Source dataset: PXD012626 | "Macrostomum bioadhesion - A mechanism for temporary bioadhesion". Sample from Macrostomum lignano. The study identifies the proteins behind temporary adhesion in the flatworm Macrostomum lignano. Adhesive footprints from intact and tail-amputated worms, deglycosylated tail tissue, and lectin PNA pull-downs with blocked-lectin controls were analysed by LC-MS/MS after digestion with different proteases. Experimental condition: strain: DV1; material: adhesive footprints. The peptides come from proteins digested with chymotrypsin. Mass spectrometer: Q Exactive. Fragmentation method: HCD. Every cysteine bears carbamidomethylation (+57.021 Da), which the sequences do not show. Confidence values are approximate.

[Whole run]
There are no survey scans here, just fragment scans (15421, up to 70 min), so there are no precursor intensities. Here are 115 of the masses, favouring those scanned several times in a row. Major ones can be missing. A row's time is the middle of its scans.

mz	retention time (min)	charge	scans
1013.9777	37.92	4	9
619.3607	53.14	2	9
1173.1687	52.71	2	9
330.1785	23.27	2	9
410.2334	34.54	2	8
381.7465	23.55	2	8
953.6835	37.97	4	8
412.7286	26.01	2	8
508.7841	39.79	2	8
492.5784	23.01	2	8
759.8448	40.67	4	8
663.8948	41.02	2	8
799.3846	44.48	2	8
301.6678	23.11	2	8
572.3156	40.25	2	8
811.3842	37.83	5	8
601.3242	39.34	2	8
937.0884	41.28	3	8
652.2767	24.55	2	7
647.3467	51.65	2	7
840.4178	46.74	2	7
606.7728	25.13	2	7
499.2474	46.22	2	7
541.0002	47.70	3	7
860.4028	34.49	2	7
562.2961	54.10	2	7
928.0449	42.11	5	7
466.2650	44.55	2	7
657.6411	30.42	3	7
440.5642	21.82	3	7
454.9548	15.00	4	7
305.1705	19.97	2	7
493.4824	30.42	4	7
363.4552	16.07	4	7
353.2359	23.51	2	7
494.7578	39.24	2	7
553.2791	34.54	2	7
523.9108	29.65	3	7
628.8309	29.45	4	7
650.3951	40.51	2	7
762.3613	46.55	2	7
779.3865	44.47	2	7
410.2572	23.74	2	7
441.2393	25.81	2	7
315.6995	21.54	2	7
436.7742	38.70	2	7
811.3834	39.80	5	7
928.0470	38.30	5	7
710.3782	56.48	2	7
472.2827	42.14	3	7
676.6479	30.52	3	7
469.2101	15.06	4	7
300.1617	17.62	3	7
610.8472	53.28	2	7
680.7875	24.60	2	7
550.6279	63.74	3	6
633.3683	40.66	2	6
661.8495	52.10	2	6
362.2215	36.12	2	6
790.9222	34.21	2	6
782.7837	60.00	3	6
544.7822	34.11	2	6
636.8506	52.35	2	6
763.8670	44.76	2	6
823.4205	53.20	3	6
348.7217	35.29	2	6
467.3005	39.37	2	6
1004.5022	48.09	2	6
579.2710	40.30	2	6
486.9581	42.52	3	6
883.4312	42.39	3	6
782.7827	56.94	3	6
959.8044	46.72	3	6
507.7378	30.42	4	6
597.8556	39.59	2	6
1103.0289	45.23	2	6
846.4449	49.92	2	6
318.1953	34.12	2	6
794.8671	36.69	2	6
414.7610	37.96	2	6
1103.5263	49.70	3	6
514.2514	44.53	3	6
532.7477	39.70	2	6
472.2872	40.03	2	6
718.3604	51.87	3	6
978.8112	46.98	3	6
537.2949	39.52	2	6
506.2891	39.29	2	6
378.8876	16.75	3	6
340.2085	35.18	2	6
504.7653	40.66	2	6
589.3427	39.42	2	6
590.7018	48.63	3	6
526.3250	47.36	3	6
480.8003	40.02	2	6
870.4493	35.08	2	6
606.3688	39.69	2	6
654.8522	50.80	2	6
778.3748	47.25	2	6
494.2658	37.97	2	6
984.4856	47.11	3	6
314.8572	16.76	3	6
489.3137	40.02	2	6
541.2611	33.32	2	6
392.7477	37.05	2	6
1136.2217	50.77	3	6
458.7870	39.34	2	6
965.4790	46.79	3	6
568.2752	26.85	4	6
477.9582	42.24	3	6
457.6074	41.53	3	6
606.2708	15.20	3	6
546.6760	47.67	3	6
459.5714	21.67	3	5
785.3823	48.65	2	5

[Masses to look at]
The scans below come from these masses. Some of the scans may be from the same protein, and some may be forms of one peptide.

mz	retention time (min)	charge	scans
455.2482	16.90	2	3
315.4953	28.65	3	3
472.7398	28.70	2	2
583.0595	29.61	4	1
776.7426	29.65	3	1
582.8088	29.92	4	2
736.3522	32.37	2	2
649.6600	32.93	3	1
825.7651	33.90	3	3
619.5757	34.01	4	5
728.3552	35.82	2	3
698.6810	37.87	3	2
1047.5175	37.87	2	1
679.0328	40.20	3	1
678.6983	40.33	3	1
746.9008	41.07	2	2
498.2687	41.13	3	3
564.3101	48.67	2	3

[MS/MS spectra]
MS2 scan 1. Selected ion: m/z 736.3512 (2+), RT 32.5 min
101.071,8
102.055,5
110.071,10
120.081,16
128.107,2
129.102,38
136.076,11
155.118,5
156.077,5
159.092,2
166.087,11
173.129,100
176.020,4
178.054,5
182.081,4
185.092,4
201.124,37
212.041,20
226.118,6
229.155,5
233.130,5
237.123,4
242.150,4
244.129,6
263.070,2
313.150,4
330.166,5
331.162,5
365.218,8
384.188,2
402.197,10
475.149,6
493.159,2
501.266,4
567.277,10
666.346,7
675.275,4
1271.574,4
Fragment matches:
y1 +F 166.09
y2 +A 237.12
y3 +K 365.22
y5 +SD 567.28
y6 +V 666.35
y11 1271.57
b2 +TV 201.12
b3 +E 330.17
a2 173.13
internal-DK 244.13
internal-DM[Oxidation] 263.07
internal-SDK-H2O 313.15
internal-SDK 331.16
internal-SDKA 402.20
internal-ETDM[Oxidation] 493.16
imm. E 102.06
imm. F 120.08
Peptide call: TVETDM[Oxidation]IVSDKAF
Confidence in the match: confident, 99%
Alternative assignments: n/a
Protein: Vitellogenin domain-containing protein (A0A1I8JCU4)

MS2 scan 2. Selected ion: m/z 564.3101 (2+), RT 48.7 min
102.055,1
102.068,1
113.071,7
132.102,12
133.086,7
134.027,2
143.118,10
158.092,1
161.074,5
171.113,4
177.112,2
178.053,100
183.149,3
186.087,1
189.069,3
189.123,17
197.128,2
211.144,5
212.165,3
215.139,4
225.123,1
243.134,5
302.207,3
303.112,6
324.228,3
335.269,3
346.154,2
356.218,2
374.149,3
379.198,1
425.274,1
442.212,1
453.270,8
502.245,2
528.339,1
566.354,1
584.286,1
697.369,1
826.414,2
Fragment matches:
y1 +L 132.10
y2 +G 189.12
y3 +I 302.21
b2 +GM 189.07
b3 +N 303.11
b4 +A 374.15
b6 +PL 584.29
b7 +L 697.37
b8 +E 826.41
y2-H2O 171.11
a2 161.07
a4 346.15
internal-PLL 324.23
internal-LLE 356.22
internal-PLLE 453.27
internal-PLLEI 566.35
imm. E 102.06
Peptide call: GMNAPLLEIGL
Confidence in the match: confident, 99%
Alternative assignments: n/a
Protein: Vitellogenin domain-containing protein (A0A1I8JCU4)

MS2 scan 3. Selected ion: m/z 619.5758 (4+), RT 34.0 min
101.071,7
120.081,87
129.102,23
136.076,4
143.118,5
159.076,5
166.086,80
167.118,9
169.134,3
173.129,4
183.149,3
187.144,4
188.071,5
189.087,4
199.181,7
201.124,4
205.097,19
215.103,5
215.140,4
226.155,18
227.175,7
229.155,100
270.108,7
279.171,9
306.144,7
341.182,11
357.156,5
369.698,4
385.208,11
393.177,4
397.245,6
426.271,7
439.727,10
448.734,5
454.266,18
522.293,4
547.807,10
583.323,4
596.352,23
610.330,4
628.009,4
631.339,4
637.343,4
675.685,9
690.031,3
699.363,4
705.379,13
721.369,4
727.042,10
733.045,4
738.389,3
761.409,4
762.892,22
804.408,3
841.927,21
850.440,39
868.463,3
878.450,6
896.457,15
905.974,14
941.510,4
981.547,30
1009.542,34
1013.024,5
Fragment matches:
y1 +F 166.09
y2 +L 279.17
b2 +KP 226.16
b5 +RVD 596.35
b9++ 547.81
b12++ +LSD 705.38
b13++ +D 762.89
b15++ +TG 841.93
b16++ +K 905.97
b17+++ +V 637.34
b18++ +D 1013.02
b18+++ 675.69
b19+++ +A 699.36
b20+++ +T 733.05
b14-H2O++ 804.41
internal-TG 159.08
internal-LS-CO 173.13
internal-TL-CO 187.14
internal-LS 201.12
internal-VD 215.10
internal-TL 215.14
imm. Q 101.07
imm. F 120.08
Peptide call: KPRVDVRQDLSDDTGKVDATLF
Confidence in the match: confident, 99%
Alternative assignments: n/a
Protein: Vitellogenin domain-containing protein (A0A1I8JCU4)

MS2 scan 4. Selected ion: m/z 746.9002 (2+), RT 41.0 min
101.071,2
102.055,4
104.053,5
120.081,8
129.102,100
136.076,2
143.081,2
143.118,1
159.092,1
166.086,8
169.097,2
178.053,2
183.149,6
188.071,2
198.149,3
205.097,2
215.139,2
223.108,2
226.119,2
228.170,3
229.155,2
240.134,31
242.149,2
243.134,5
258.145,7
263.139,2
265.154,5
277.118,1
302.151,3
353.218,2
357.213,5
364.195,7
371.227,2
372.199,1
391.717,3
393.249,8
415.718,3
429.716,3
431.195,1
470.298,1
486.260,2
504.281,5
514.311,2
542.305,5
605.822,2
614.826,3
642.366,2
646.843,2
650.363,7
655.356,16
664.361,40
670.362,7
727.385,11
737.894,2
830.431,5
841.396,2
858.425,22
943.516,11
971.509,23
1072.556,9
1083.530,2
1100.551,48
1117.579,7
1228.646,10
Fragment matches:
y1 +F 166.09
y2 +V 265.15
y3 +K 393.25
b3 +RSQ 372.20
b5 +GL 542.31
b6 +Q 670.36
b7 +G 727.39
b7++ 364.20
b8 +M 858.43
b8++ 429.72
b9 +L 971.51
b9++ 486.26
b10 +E 1100.55
b11 +K 1228.65
b11++ 614.83
b12++ +V 664.36
y4-H2O 504.28
b8-NH3 841.40
b10-NH3 1083.53
b11-H2O++ 605.82
b12-H2O++ 655.36
a5 514.31
a6 642.37
a8 830.43
a9 943.52
a10 1072.56
precursor-H2O++ 737.89
internal-LE-CO 215.14
internal-KV 228.17
internal-EK-H2O 240.13
internal-LQ 242.15
internal-LE 243.13
internal-EK 258.15
internal-GML 302.15
internal-LEK-H2O 353.22
internal-EKV 357.21
internal-LEK 371.23
internal-GMLE 431.20
internal-LEKV 470.30
imm. Q 101.07
imm. E 102.06
imm. M 104.05
imm. F 120.08
Peptide call: RSQGLQGMLEKVF
Confidence in the match: confident, 99%
Alternative assignments: n/a
Protein: Vitellogenin domain-containing protein (A0A1I8JCU4)

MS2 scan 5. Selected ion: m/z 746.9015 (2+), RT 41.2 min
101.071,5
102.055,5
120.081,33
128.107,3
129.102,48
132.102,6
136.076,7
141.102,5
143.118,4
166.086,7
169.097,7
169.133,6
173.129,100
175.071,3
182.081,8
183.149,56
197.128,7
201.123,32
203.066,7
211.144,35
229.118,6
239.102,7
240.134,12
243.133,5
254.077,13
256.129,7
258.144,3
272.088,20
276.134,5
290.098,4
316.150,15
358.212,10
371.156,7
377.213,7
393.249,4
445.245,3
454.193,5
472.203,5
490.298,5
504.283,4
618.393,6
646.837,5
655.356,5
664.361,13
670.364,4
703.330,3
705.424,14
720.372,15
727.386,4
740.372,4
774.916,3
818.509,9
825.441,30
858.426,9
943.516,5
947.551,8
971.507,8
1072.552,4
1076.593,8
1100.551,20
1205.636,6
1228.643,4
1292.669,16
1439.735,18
The same precursor as scan 4 and at about the same time. Shared peaks include scan 4's b7, b8, b9, b10, b11, b12++, y1 and y3.
Fragment matches:
y1 +F 166.09
y3 +KV 393.25
b6 670.36
b7 +G 727.39
b8 +M 858.43
b9 +L 971.51
b10 +E 1100.55
b11 +K 1228.64
b12++ +V 664.36
y4-H2O 504.28
b12-H2O++ 655.36
a9 943.52
a10 1072.55
imm. Q 101.07
imm. E 102.06
imm. F 120.08
Peptide call: RSQGLQGMLEKVF
Confidence in the match: confident, 99%
Alternative assignments: n/a
Protein: Vitellogenin domain-containing protein (A0A1I8JCU4)

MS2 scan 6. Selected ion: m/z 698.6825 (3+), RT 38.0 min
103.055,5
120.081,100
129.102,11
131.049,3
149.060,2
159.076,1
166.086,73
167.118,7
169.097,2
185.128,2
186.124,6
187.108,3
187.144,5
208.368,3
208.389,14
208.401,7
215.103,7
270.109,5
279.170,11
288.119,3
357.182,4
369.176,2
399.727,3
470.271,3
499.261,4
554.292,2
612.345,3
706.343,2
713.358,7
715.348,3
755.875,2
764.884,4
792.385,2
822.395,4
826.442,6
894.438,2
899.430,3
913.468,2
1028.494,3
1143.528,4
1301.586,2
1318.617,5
Against scan 3, the neutral mass is about 381.25 Da lighter. The peaks in common include scan 3's y1 and y2. Shifted by that mass, divided by the ion's charge: scan 3's b5 to 215.10 (b2 here), b9++ to 357.18 (b6++ here), b16++ to 715.35 (b13++ here), b18++ to 822.40 (b15++ here).
Fragment matches:
y1 +F 166.09
y2 +L 279.17
b2 +VD 215.10
b4 +VR 470.27
b6 +QD 713.36
b6++ 357.18
b7 +L 826.44
b8 +S 913.47
b9 +D 1028.49
b10 +D 1143.53
b12 +TG 1301.59
b13++ +K 715.35
b14++ +V 764.88
b15++ +D 822.40
b13-H2O++ 706.34
b14-H2O++ 755.88
b17-H2O++ 899.43
a2 187.11
internal-TG 159.08
internal-GK 186.12
internal-DAT-H2O 270.11
internal-DAT 288.12
internal-DVRQ 499.26
imm. F 120.08
Peptide call: VDVRQDLSDDTGKVDATLF
Confidence in the match: confident, 99%
Alternative assignments: n/a
Protein: Vitellogenin domain-containing protein (A0A1I8JCU4)

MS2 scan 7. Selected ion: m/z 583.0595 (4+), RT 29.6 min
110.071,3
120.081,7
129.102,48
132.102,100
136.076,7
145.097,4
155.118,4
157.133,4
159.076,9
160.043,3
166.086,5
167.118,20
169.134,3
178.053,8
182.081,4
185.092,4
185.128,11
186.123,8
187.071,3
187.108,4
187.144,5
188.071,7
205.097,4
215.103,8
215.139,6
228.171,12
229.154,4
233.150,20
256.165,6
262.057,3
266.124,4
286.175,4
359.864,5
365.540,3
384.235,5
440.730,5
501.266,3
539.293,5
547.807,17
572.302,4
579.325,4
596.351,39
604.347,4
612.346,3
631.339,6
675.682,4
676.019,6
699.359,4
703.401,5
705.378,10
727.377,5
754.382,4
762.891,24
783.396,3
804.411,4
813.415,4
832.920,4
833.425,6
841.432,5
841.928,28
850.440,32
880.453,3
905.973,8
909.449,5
Fragment matches:
y1 +L 132.10
y2 +T 233.15
y7 703.40
b5 596.35
b9++ 547.81
b9+++ 365.54
b10++ +L 604.35
b12++ +SD 705.38
b13++ +D 762.89
b14++ +T 813.42
b15++ +G 841.93
b16++ +K 905.97
b18+++ +VD 675.68
b19+++ +A 699.36
y2-H2O 215.14
y3-H2O 286.18
b5-NH3 579.33
b9-NH3++ 539.29
b13-NH3++ 754.38
b14-H2O++ 804.41
b15-H2O++ 832.92
internal-TG 159.08
internal-GK 186.12
internal-DA 187.07
internal-VD-CO 187.11
internal-VD 215.10
internal-KV 228.17
internal-VRQ 384.24
b18+++ 13C 676.02
b15-H2O++ 13C 833.43
Peptide call: KPRVDVRQDLSDDTGKVDATL selected as M+1
Confidence in the match: confident, 99%
Alternative assignments: n/a
Protein: Vitellogenin domain-containing protein (A0A1I8JCU4)

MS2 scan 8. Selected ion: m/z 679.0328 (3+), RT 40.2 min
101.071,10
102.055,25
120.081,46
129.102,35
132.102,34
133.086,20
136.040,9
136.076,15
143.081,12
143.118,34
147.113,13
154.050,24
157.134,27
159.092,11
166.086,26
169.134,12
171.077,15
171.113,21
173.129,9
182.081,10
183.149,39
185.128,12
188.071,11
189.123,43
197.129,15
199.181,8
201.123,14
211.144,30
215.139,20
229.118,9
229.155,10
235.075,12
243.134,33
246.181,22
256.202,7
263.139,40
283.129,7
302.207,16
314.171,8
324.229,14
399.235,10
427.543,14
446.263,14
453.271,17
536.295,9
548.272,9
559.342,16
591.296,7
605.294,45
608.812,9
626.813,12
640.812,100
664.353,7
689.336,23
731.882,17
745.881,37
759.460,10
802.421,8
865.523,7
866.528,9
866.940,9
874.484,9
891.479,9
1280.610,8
Fragment matches:
y1 +L 132.10
y2 +G 189.12
y3 +I 302.21
b3 +RIE 399.24
b4 +H 536.30
b5 +Q 664.35
b7 +NL 891.48
b9++ +GM[Oxidation] 548.27
b10++ +N 605.29
b11 +A 1280.61
b11++ 640.81
b12++ +P 689.34
b13++ +L 745.88
b14++ +L 802.42
b15++ +E 866.94
y2-H2O 171.11
internal-PLL 324.23
internal-PLLE 453.27
imm. Q 101.07
imm. E 102.06
Peptide call: RIEHQNLGM[Oxidation]NAPLLEIGL selected as M+1
Confidence in the match: confident, 99%
Alternative assignments: n/a
Protein: Vitellogenin domain-containing protein (A0A1I8JCU4)

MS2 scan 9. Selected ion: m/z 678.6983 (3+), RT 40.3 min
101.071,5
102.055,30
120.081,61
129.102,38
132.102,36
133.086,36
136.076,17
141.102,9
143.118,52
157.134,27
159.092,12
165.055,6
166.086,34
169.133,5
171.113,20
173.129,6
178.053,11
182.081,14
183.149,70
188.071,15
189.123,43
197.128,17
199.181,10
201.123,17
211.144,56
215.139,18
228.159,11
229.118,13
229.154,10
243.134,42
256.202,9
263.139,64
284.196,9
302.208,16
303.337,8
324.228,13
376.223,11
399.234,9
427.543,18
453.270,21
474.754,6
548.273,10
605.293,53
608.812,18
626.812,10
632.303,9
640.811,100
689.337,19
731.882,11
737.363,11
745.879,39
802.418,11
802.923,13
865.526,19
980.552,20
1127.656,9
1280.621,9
Compared with scan 2, this peptide measures about 906.47 Da heavier. Recurring here: that scan's y1, y2 and y3. Shifted by that mass: that scan's b4 to 1280.62 (b11 here).
Fragment matches:
y1 +L 132.10
y2 +G 189.12
y3 +I 302.21
b3 +RIE 399.23
b8++ 474.75
b9++ +M[Oxidation] 548.27
b10++ +N 605.29
b11 +A 1280.62
b11++ 640.81
b12++ +P 689.34
b13++ +L 745.88
b14++ +L 802.42
y2-H2O 171.11
y3-H2O 284.20
b11-NH3++ 632.30
b13-NH3++ 737.36
internal-PLL 324.23
internal-PLLE 453.27
imm. Q 101.07
imm. E 102.06
b14++ 13C 802.92
Peptide call: RIEHQNLGM[Oxidation]NAPLLEIGL
Confidence in the match: confident, 99%
Alternative assignments: n/a
Protein: Vitellogenin domain-containing protein (A0A1I8JCU4)

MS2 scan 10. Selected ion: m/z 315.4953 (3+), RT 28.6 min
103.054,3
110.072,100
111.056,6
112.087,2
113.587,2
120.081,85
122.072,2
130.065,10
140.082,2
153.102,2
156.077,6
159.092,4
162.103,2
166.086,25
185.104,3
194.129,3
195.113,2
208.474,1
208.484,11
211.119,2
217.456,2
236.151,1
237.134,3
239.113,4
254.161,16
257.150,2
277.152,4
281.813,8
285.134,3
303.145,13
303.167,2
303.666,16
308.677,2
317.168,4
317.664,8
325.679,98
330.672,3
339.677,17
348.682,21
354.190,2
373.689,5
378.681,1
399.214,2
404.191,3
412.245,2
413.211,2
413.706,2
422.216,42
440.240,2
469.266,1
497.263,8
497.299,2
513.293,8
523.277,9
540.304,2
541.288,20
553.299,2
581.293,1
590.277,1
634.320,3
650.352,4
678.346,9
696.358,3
Fragment matches:
y1 +F 166.09
y2 +H 303.15
y3 +T 404.19
y4 +W 590.28
y5++ +R 373.69
y6++ +P 422.22
y6+++ 281.81
b4 541.29
y2-H2O 285.13
y6-H2O++ 413.21
y6-NH3++ 413.71
b4-H2O 523.28
a4 513.29
internal-TH-CO 211.12
internal-TH 239.11
internal-PR 254.16
internal-PRW 440.24
internal-RWTH 581.29
internal-PRWTH 678.35
imm. H 110.07
imm. R-NH3 112.09
imm. F 120.08
imm. W 159.09
Peptide call: TPRWTHF
Confidence in the match: confident, 99%
Alternative assignments: n/a
Protein: Vitellogenin domain-containing protein (A0A1I8JCU4)

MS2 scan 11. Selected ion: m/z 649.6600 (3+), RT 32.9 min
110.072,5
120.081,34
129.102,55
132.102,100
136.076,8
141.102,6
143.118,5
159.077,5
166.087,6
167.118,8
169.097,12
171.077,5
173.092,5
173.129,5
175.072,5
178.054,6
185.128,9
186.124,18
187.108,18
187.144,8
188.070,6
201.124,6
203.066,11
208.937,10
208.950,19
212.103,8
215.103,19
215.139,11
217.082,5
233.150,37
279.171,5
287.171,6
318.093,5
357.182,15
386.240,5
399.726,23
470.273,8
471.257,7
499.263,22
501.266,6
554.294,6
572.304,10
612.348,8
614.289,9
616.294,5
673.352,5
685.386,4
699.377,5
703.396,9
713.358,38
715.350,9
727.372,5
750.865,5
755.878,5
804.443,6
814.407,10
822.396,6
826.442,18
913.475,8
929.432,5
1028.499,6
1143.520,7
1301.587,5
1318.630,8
Compared with scan 6, the neutral mass is about 147.07 Da lighter. Recurring here: that scan's b6++, b7, b8, b9, b10, b12, b13++ and b15++. Moved by the same mass: scan 6's y2 to 132.10 (y1 here).
Fragment matches:
y1 +L 132.10
y2 +T 233.15
y7 703.40
y8 +T 804.44
b2 +VD 215.10
b4 +VR 470.27
b6 +QD 713.36
b6++ 357.18
b7 +L 826.44
b8 +S 913.48
b9 +D 1028.50
b10 +D 1143.52
b12 +TG 1301.59
b13++ +K 715.35
b15++ +VD 822.40
y2-H2O 215.14
y7-H2O 685.39
b14-H2O++ 755.88
a2 187.11
internal-TG 159.08
internal-AT 173.09
internal-LS-CO 173.13
internal-SD-CO 175.07
internal-GK 186.12
internal-LS 201.12
internal-SD 203.07
internal-DT 217.08
internal-TGK 287.17
internal-SDD 318.09
internal-TGKV 386.24
internal-DVRQ 499.26
Peptide call: VDVRQDLSDDTGKVDATL
Confidence in the match: confident, 99%
Alternative assignments: n/a
Protein: Vitellogenin domain-containing protein (A0A1I8JCU4)

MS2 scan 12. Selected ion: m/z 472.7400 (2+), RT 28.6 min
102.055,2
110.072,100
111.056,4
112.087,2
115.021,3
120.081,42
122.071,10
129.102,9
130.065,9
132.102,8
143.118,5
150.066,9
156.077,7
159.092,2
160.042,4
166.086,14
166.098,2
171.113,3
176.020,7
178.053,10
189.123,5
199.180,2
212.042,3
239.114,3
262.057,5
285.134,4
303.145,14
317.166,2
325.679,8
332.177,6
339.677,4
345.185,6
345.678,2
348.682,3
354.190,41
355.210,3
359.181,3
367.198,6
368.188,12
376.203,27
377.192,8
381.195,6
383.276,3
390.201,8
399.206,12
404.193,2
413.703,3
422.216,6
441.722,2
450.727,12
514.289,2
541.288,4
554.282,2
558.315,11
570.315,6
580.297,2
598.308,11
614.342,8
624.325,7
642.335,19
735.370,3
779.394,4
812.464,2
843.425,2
Same neutral mass as scan 10, at another charge and at about the same time. Shared peaks include scan 10's b4, y1, y2, y3 and y6++.
Fragment matches:
y1 +F 166.09
y2 +H 303.15
y3 +T 404.19
y6 +PRW 843.43
y6++ 422.22
b3 +TPR 355.21
b4 +W 541.29
b5 +T 642.34
b6 +H 779.39
b6++ 390.20
y2-H2O 285.13
y6-NH3++ 413.70
b5-H2O 624.33
b6-H2O++ 381.20
a2 171.11
a5 614.34
internal-TH 239.11
imm. H 110.07
imm. R-NH3 112.09
imm. F 120.08
imm. W 159.09
Peptide call: TPRWTHF
Confidence in the match: confident, 98%
Alternative assignments: n/a
Protein: Vitellogenin domain-containing protein (A0A1I8JCU4)

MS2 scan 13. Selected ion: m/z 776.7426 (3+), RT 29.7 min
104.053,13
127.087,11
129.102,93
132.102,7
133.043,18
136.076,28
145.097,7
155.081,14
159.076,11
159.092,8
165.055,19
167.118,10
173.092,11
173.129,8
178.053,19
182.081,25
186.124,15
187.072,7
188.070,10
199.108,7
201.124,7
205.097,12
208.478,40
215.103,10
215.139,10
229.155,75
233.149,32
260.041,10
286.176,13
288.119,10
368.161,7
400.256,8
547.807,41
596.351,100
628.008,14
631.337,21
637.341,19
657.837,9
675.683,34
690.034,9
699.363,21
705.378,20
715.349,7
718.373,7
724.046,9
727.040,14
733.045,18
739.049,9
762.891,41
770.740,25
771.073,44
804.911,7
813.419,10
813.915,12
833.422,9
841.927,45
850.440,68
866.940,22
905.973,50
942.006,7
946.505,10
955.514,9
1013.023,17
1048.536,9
Relative to scan 3, the neutral mass is about 147.07 Da lighter. The peaks in common include that scan's b5, b9++, b12++, b13++, b15++, b16++ and b18++. Shifted by that mass: that scan's y2 to 132.10 (y1 here).
Fragment matches:
y1 +L 132.10
y2 +T 233.15
y16++ 866.94
b5 596.35
b9++ 547.81
b12++ +LSD 705.38
b13++ +D 762.89
b14++ +T 813.42
b15++ +G 841.93
b16++ +K 905.97
b17++ +V 955.51
b18++ +D 1013.02
b19++ +A 1048.54
y2-H2O 215.14
y3-H2O 286.18
b17-H2O++ 946.51
precursor-H2O+++ 770.74
precursor-NH3+++ 771.07
internal-DAT 288.12
b14++ 13C 813.92
Peptide call: KPRVDVRQDLSDDTGKVDATL
Confidence in the match: confident, 99%
Alternative assignments: n/a
Protein: Vitellogenin domain-containing protein (A0A1I8JCU4)

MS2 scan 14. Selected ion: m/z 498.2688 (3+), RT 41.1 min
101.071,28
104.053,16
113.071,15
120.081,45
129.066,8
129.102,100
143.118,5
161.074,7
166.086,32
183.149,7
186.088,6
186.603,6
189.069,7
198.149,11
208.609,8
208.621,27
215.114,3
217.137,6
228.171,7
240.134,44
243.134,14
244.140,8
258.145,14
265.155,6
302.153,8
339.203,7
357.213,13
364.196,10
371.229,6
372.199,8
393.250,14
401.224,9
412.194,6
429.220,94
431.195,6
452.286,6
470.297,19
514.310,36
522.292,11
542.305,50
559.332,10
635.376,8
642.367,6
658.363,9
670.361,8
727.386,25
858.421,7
The same neutral mass as scan 4, at another charge and at about the same time. Shared peaks include that scan's b5, b6, b7, b7++, b8, y1, y2 and y3.
Fragment matches:
y1 +F 166.09
y2 +V 265.16
y3 +K 393.25
y4 +E 522.29
y5 +L 635.38
b2 +RS 244.14
b3 +Q 372.20
b3++ 186.60
b4 +G 429.22
b4++ 215.11
b5 +L 542.31
b6 +Q 670.36
b7 +G 727.39
b7++ 364.20
b8 +M 858.42
b4-NH3 412.19
a4 401.22
a5 514.31
a6 642.37
internal-GM-CO 161.07
internal-QG 186.09
internal-GM 189.07
internal-KV 228.17
internal-EK-H2O 240.13
internal-LE 243.13
internal-EK 258.15
internal-GML 302.15
internal-EKV-H2O 339.20
internal-EKV 357.21
internal-LEK 371.23
internal-GMLE 431.20
internal-LEKV 470.30
imm. Q 101.07
imm. M 104.05
imm. F 120.08
Peptide call: RSQGLQGMLEKVF
Confidence in the match: confident, 99%
Alternative assignments: n/a
Protein: Vitellogenin domain-containing protein (A0A1I8JCU4)

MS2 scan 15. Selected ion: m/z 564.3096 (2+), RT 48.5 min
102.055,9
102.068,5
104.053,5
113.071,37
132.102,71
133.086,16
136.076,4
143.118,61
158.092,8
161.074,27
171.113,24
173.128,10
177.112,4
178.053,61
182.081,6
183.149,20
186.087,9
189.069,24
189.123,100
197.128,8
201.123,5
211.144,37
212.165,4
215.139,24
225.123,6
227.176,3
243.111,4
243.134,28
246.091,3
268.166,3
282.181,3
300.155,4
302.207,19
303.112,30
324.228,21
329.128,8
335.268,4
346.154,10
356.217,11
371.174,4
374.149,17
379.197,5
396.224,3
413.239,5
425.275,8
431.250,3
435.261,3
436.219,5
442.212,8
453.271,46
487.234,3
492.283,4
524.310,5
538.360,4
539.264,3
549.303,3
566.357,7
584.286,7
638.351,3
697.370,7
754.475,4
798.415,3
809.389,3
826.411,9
Same precursor as scan 2 and at about the same time. The peaks in common include scan 2's b3, b4, b6, b7, b8, y1, y2 and y3.
Fragment matches:
y1 +L 132.10
y2 +G 189.12
y3 +I 302.21
y4 +E 431.25
y7 +PLL 754.48
b2 +GM 189.07
b3 +N 303.11
b4 +A 374.15
b6 +PL 584.29
b7 +L 697.37
b8 +E 826.41
y2-H2O 171.11
y4-H2O 413.24
b8-NH3 809.39
a2 161.07
a4 346.15
a8 798.42
internal-APL 282.18
internal-EIG 300.16
internal-PLL 324.23
internal-LLE 356.22
internal-NAPL 396.22
internal-PLLE 453.27
internal-PLLEI 566.36
imm. E 102.06
imm. M 104.05
Peptide call: GMNAPLLEIGL
Confidence in the match: confident, 99%
Alternative assignments: n/a
Protein: Vitellogenin domain-containing protein (A0A1I8JCU4)

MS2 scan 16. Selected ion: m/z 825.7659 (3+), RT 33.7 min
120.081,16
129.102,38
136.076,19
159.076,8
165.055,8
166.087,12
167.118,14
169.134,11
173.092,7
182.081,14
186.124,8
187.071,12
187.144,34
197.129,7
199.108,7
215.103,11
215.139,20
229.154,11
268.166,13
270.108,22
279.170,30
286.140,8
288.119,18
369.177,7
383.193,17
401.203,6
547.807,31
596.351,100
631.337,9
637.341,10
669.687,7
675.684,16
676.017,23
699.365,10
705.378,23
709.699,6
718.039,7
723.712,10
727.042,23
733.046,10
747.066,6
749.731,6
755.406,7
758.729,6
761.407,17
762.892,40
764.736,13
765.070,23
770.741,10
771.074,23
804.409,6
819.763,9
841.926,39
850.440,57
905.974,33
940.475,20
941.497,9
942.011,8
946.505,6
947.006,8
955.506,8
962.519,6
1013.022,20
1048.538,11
The same neutral mass as scan 3, in a different charge state and at about the same time. Recurring here: that scan's b9++, b12++, b13++, b15++, b16++, b18++, y1 and y2.
Fragment matches:
y1 +F 166.09
y2 +L 279.17
y17++ 940.48
b5 596.35
b9++ 547.81
b12++ +LSD 705.38
b13++ +D 762.89
b15++ +TG 841.93
b16++ +K 905.97
b17++ +V 955.51
b18++ +D 1013.02
b19++ +A 1048.54
b14-H2O++ 804.41
b17-H2O++ 946.51
precursor-H2O+++ 819.76
internal-DAT-H2O 270.11
internal-VDA 286.14
internal-DAT 288.12
internal-DATL 401.20
imm. F 120.08
b17-H2O++ 13C 947.01
Peptide call: KPRVDVRQDLSDDTGKVDATLF
Confidence in the match: confident, 99%
Alternative assignments: n/a
Protein: Vitellogenin domain-containing protein (A0A1I8JCU4)

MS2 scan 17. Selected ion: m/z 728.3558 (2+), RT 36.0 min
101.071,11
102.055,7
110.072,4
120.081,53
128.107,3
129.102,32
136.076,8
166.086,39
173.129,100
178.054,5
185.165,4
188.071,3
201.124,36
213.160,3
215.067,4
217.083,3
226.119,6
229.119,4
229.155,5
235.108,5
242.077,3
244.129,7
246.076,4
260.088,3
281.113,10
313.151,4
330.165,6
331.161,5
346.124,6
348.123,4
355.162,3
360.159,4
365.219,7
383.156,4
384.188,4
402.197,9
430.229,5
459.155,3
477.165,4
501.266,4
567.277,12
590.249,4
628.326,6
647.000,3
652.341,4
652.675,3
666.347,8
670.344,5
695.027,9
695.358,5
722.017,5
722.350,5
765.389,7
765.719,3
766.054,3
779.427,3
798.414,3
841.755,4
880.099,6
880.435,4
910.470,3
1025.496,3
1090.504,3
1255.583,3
Compared with scan 1, this peptide measures about 15.99 Da lighter. Shared peaks include that scan's b2, b3, y1, y3, y5 and y6. Moved by the same mass: scan 1's y11 to 1255.58.
Fragment matches:
y1 +F 166.09
y3 +KA 365.22
y5 +SD 567.28
y6 +V 666.35
y7 +I 779.43
y8 +M 910.47
y9 +D 1025.50
y11 +ET 1255.58
b2 +TV 201.12
b3 +E 330.17
a2 173.13
internal-IV-CO 185.17
internal-IV 213.16
internal-TD 217.08
internal-VE 229.12
internal-DK 244.13
internal-SDK-H2O 313.15
internal-SDK 331.16
internal-ETD 346.12
internal-TDM 348.12
internal-DMI 360.16
internal-SDKA 402.20
internal-VSDK 430.23
internal-ETDM 477.17
imm. E 102.06
imm. F 120.08
Peptide call: TVETDMIVSDKAF
Confidence in the match: confident, 99%
Alternative assignments: n/a
Protein: Vitellogenin domain-containing protein (A0A1I8JCU4)

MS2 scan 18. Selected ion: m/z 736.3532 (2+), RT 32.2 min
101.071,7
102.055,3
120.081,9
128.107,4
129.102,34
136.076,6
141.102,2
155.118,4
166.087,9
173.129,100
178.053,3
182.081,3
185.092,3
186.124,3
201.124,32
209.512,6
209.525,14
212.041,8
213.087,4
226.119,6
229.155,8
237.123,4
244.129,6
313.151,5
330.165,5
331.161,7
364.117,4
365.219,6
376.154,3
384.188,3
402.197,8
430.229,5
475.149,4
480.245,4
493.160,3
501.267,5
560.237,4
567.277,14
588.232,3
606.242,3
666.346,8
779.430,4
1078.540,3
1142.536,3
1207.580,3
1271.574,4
The same precursor as scan 1 and at about the same time. Recurring here: that scan's b2, b3, y1, y2, y3, y5, y6 and y11.
Fragment matches:
y1 +F 166.09
y2 +A 237.12
y3 +K 365.22
y4 +D 480.25
y5 +S 567.28
y6 +V 666.35
y7 +I 779.43
y10 +TDM[Oxidation] 1142.54
y11 +E 1271.57
b2 +TV 201.12
b3 +E 330.17
y10-CH4SO 1078.54
y11-CH4SO 1207.58
a2 173.13
internal-DK 244.13
internal-SDK-H2O 313.15
internal-SDK 331.16
internal-TDM[Oxidation] 364.12
internal-DM[Oxidation]I 376.15
internal-SDKA 402.20
internal-VSDK 430.23
internal-ETDM[Oxidation] 493.16
imm. E 102.06
imm. F 120.08
Peptide call: TVETDM[Oxidation]IVSDKAF
Confidence in the match: confident, 99%
Alternative assignments: n/a
Protein: Vitellogenin domain-containing protein (A0A1I8JCU4)

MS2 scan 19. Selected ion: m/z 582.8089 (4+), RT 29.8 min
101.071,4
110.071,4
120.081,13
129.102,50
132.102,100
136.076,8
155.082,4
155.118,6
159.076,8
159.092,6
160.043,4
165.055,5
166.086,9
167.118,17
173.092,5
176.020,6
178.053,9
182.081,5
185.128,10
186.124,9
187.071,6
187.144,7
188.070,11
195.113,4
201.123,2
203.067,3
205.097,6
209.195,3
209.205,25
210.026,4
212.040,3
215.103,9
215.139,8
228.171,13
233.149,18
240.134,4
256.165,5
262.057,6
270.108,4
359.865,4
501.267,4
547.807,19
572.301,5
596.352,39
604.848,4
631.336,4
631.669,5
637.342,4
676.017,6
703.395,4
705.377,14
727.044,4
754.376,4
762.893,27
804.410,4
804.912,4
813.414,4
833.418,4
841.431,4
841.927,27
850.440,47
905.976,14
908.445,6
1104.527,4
Same neutral mass as scan 13, in a different charge state and at about the same time. The peaks in common include that scan's b9++, b12++, b13++, b14++, b15++, b16++, y1 and y2.
Fragment matches:
y1 +L 132.10
y2 +T 233.15
y7 703.40
b5 596.35
b9++ 547.81
b12++ +LSD 705.38
b13++ +D 762.89
b14++ +T 813.41
b15++ +G 841.93
b16++ +K 905.98
b17+++ +V 637.34
y2-H2O 215.14
b13-NH3++ 754.38
b14-H2O++ 804.41
b15-NH3++ 833.42
internal-AT-H2O 155.08
internal-TG 159.08
internal-AT 173.09
internal-GK 186.12
internal-DA 187.07
internal-LS 201.12
internal-SD 203.07
internal-VD 215.10
internal-KV 228.17
imm. Q 101.07
b14-H2O++ 13C 804.91
Peptide call: KPRVDVRQDLSDDTGKVDATL
Confidence in the match: confident, 99%
Alternative assignments: n/a
Protein: Vitellogenin domain-containing protein (A0A1I8JCU4)

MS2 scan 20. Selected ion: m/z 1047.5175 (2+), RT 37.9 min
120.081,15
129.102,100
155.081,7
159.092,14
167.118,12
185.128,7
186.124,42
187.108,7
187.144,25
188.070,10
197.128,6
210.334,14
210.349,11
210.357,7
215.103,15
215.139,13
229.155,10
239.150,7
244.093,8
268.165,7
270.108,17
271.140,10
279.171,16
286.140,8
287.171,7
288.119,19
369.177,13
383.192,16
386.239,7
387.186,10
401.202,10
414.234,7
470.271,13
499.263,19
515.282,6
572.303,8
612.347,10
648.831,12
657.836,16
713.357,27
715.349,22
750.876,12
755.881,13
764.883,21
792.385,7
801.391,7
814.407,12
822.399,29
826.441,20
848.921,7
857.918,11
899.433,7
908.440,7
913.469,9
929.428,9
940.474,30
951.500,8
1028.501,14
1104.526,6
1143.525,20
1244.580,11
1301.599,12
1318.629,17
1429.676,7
The same neutral mass as scan 6, in a different charge state and at about the same time. Recurring here: that scan's b8, b9, b10, b12, b13++, b14++, b15++ and y2.
Fragment matches:
y2 +LF 279.17
y17++ 940.47
b2 +VD 215.10
b4 +VR 470.27
b6 +QD 713.36
b7 +L 826.44
b8 +S 913.47
b9 +D 1028.50
b10 +D 1143.53
b11 +T 1244.58
b12 +G 1301.60
b13++ +K 715.35
b14++ +V 764.88
b15++ +D 822.40
b16++ +A 857.92
b17++ +T 908.44
b14-H2O++ 755.88
b17-H2O++ 899.43
a2 187.11
internal-DAT-H2O 270.11
internal-VDA 286.14
internal-TGK 287.17
internal-DAT 288.12
internal-TGKV 386.24
internal-VDAT 387.19
internal-DATL 401.20
internal-KVDA 414.23
internal-DVRQ 499.26
imm. F 120.08
Peptide call: VDVRQDLSDDTGKVDATLF
Confidence in the match: confident, 99%
Alternative assignments: n/a
Protein: Vitellogenin domain-containing protein (A0A1I8JCU4)

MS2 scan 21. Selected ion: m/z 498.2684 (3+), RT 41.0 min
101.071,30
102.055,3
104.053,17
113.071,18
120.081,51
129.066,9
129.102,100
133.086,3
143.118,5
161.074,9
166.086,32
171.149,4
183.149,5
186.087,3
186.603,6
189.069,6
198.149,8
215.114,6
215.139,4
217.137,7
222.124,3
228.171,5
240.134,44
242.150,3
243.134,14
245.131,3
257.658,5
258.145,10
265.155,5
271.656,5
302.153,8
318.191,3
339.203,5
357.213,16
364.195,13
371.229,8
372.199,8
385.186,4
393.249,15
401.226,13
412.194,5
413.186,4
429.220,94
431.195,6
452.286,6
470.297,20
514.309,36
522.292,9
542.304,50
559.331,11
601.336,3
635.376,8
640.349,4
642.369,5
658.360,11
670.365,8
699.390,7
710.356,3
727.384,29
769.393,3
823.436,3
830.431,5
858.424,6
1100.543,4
Same precursor as scan 14 and at about the same time. The peaks in common include that scan's b7, b7++, b8, y1, y2, y3, y4 and y5.
Fragment matches:
y1 +F 166.09
y2 +V 265.16
y3 +K 393.25
y4 +E 522.29
y5 +L 635.38
y5++ 318.19
y7 +GM 823.44
b3 +RSQ 372.20
b3++ 186.60
b4 +G 429.22
b4++ 215.11
b5 +L 542.30
b5++ 271.66
b6 +Q 670.37
b7 +G 727.38
b7++ 364.20
b8 +M 858.42
b10 +LE 1100.54
b4-NH3 412.19
b7-NH3 710.36
a4 401.23
a5 514.31
a6 642.37
a7 699.39
a8 830.43
internal-GM-CO 161.07
internal-QG 186.09
internal-GM 189.07
internal-LE-CO 215.14
internal-ML-CO 217.14
internal-KV 228.17
internal-EK-H2O 240.13
internal-LQ 242.15
internal-LE 243.13
internal-ML 245.13
internal-EK 258.15
internal-GML 302.15
internal-EKV-H2O 339.20
internal-EKV 357.21
internal-LEK 371.23
internal-GMLE 431.20
internal-LEKV 470.30
imm. Q 101.07
imm. E 102.06
imm. M 104.05
imm. F 120.08
Peptide call: RSQGLQGMLEKVF
Confidence in the match: confident, 99%
Alternative assignments: n/a
Protein: Vitellogenin domain-containing protein (A0A1I8JCU4)

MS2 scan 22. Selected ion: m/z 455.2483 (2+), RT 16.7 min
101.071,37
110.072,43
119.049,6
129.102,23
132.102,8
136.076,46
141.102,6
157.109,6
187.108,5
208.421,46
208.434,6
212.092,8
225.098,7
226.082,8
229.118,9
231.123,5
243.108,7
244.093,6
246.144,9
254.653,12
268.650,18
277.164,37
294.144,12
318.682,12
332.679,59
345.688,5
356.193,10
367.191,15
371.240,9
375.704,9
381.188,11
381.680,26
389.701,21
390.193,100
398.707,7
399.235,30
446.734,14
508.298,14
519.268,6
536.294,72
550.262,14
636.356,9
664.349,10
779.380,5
Fragment matches:
y1 +L 132.10
y2 +N 246.14
b3 +RIE 399.24
b4 +H 536.29
b4++ 268.65
b5 +Q 664.35
b5++ 332.68
b6++ +N 389.70
y2-NH3 229.12
y3-H2O 356.19
b4-NH3 519.27
b6-NH3++ 381.19
a3 371.24
a4 508.30
a5 636.36
precursor-NH3++ 446.73
imm. Q 101.07
imm. H 110.07
Peptide call: RIEHQNL
Confidence in the match: possible, 60%
Alternative assignments: something unlisted [possible, 40%]
Protein: Vitellogenin domain-containing protein (A0A1I8JCU4), if the peptide is right

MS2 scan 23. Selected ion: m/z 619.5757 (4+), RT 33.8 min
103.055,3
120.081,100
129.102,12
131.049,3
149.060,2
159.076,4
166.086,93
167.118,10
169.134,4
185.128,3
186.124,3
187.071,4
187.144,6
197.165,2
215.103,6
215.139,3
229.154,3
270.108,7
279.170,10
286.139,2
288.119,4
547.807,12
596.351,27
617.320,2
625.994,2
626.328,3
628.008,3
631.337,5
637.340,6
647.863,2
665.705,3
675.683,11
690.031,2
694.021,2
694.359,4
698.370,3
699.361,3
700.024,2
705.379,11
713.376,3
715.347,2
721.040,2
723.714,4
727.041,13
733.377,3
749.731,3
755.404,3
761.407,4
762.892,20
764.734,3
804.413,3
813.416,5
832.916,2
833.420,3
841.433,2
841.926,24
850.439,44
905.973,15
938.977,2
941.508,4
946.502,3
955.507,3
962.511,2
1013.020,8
Same precursor as scan 3 and at about the same time. Recurring here: scan 3's b15++, b16++, b17+++, b18++, b18+++, b19+++, y1 and y2.
Fragment matches:
y1 +F 166.09
y2 +L 279.17
b5 596.35
b9++ 547.81
b11++ +LS 647.86
b12++ +D 705.38
b13++ +D 762.89
b14++ +T 813.42
b15++ +G 841.93
b16++ +K 905.97
b17++ +V 955.51
b17+++ 637.34
b18++ +D 1013.02
b18+++ 675.68
b19+++ +A 699.36
b14-H2O++ 804.41
b15-H2O++ 832.92
b15-NH3++ 833.42
b17-H2O++ 946.50
internal-TG 159.08
internal-GK 186.12
internal-DA 187.07
internal-TL-CO 187.14
internal-VD 215.10
internal-TL 215.14
internal-DAT-H2O 270.11
internal-VDA 286.14
internal-DAT 288.12
imm. F 120.08
Peptide call: KPRVDVRQDLSDDTGKVDATLF
Confidence in the match: confident, 99%
Alternative assignments: n/a
Protein: Vitellogenin domain-containing protein (A0A1I8JCU4)

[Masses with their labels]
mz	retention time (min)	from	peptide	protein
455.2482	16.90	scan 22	RIEHQNL (uncertain)	Vitellogenin domain-containing protein (A0A1I8JCU4), if the peptide is right
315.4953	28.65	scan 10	TPRWTHF	Vitellogenin domain-containing protein (A0A1I8JCU4)
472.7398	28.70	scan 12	TPRWTHF	Vitellogenin domain-containing protein (A0A1I8JCU4)
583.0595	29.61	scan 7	KPRVDVRQDLSDDTGKVDATL selected as M+1	Vitellogenin domain-containing protein (A0A1I8JCU4)
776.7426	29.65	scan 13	KPRVDVRQDLSDDTGKVDATL	Vitellogenin domain-containing protein (A0A1I8JCU4)
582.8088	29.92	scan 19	KPRVDVRQDLSDDTGKVDATL	Vitellogenin domain-containing protein (A0A1I8JCU4)
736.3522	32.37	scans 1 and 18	TVETDM[Oxidation]IVSDKAF	Vitellogenin domain-containing protein (A0A1I8JCU4)
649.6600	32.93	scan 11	VDVRQDLSDDTGKVDATL	Vitellogenin domain-containing protein (A0A1I8JCU4)
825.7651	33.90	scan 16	KPRVDVRQDLSDDTGKVDATLF	Vitellogenin domain-containing protein (A0A1I8JCU4)
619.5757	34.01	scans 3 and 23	KPRVDVRQDLSDDTGKVDATLF	Vitellogenin domain-containing protein (A0A1I8JCU4)
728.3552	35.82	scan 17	TVETDMIVSDKAF	Vitellogenin domain-containing protein (A0A1I8JCU4)
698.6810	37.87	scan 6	VDVRQDLSDDTGKVDATLF	Vitellogenin domain-containing protein (A0A1I8JCU4)
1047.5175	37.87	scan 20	VDVRQDLSDDTGKVDATLF	Vitellogenin domain-containing protein (A0A1I8JCU4)
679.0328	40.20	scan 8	RIEHQNLGM[Oxidation]NAPLLEIGL selected as M+1	Vitellogenin domain-containing protein (A0A1I8JCU4)
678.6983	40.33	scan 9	RIEHQNLGM[Oxidation]NAPLLEIGL	Vitellogenin domain-containing protein (A0A1I8JCU4)
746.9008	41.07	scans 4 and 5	RSQGLQGMLEKVF	Vitellogenin domain-containing protein (A0A1I8JCU4)
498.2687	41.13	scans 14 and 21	RSQGLQGMLEKVF	Vitellogenin domain-containing protein (A0A1I8JCU4)
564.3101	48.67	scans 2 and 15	GMNAPLLEIGL	Vitellogenin domain-containing protein (A0A1I8JCU4)

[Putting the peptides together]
- Scans 1, 2, 3, 4, 5, 6, 7, 8, 9, 10, 11, 12, 13, 14, 15, 16, 17, 18, 19, 20, 21 and 23: 9 peptides of Vitellogenin domain-containing protein (A0A1I8JCU4). These scans cover residues 767-817 and 941-962 of its 2081 residues. Scan 22 may belong here too.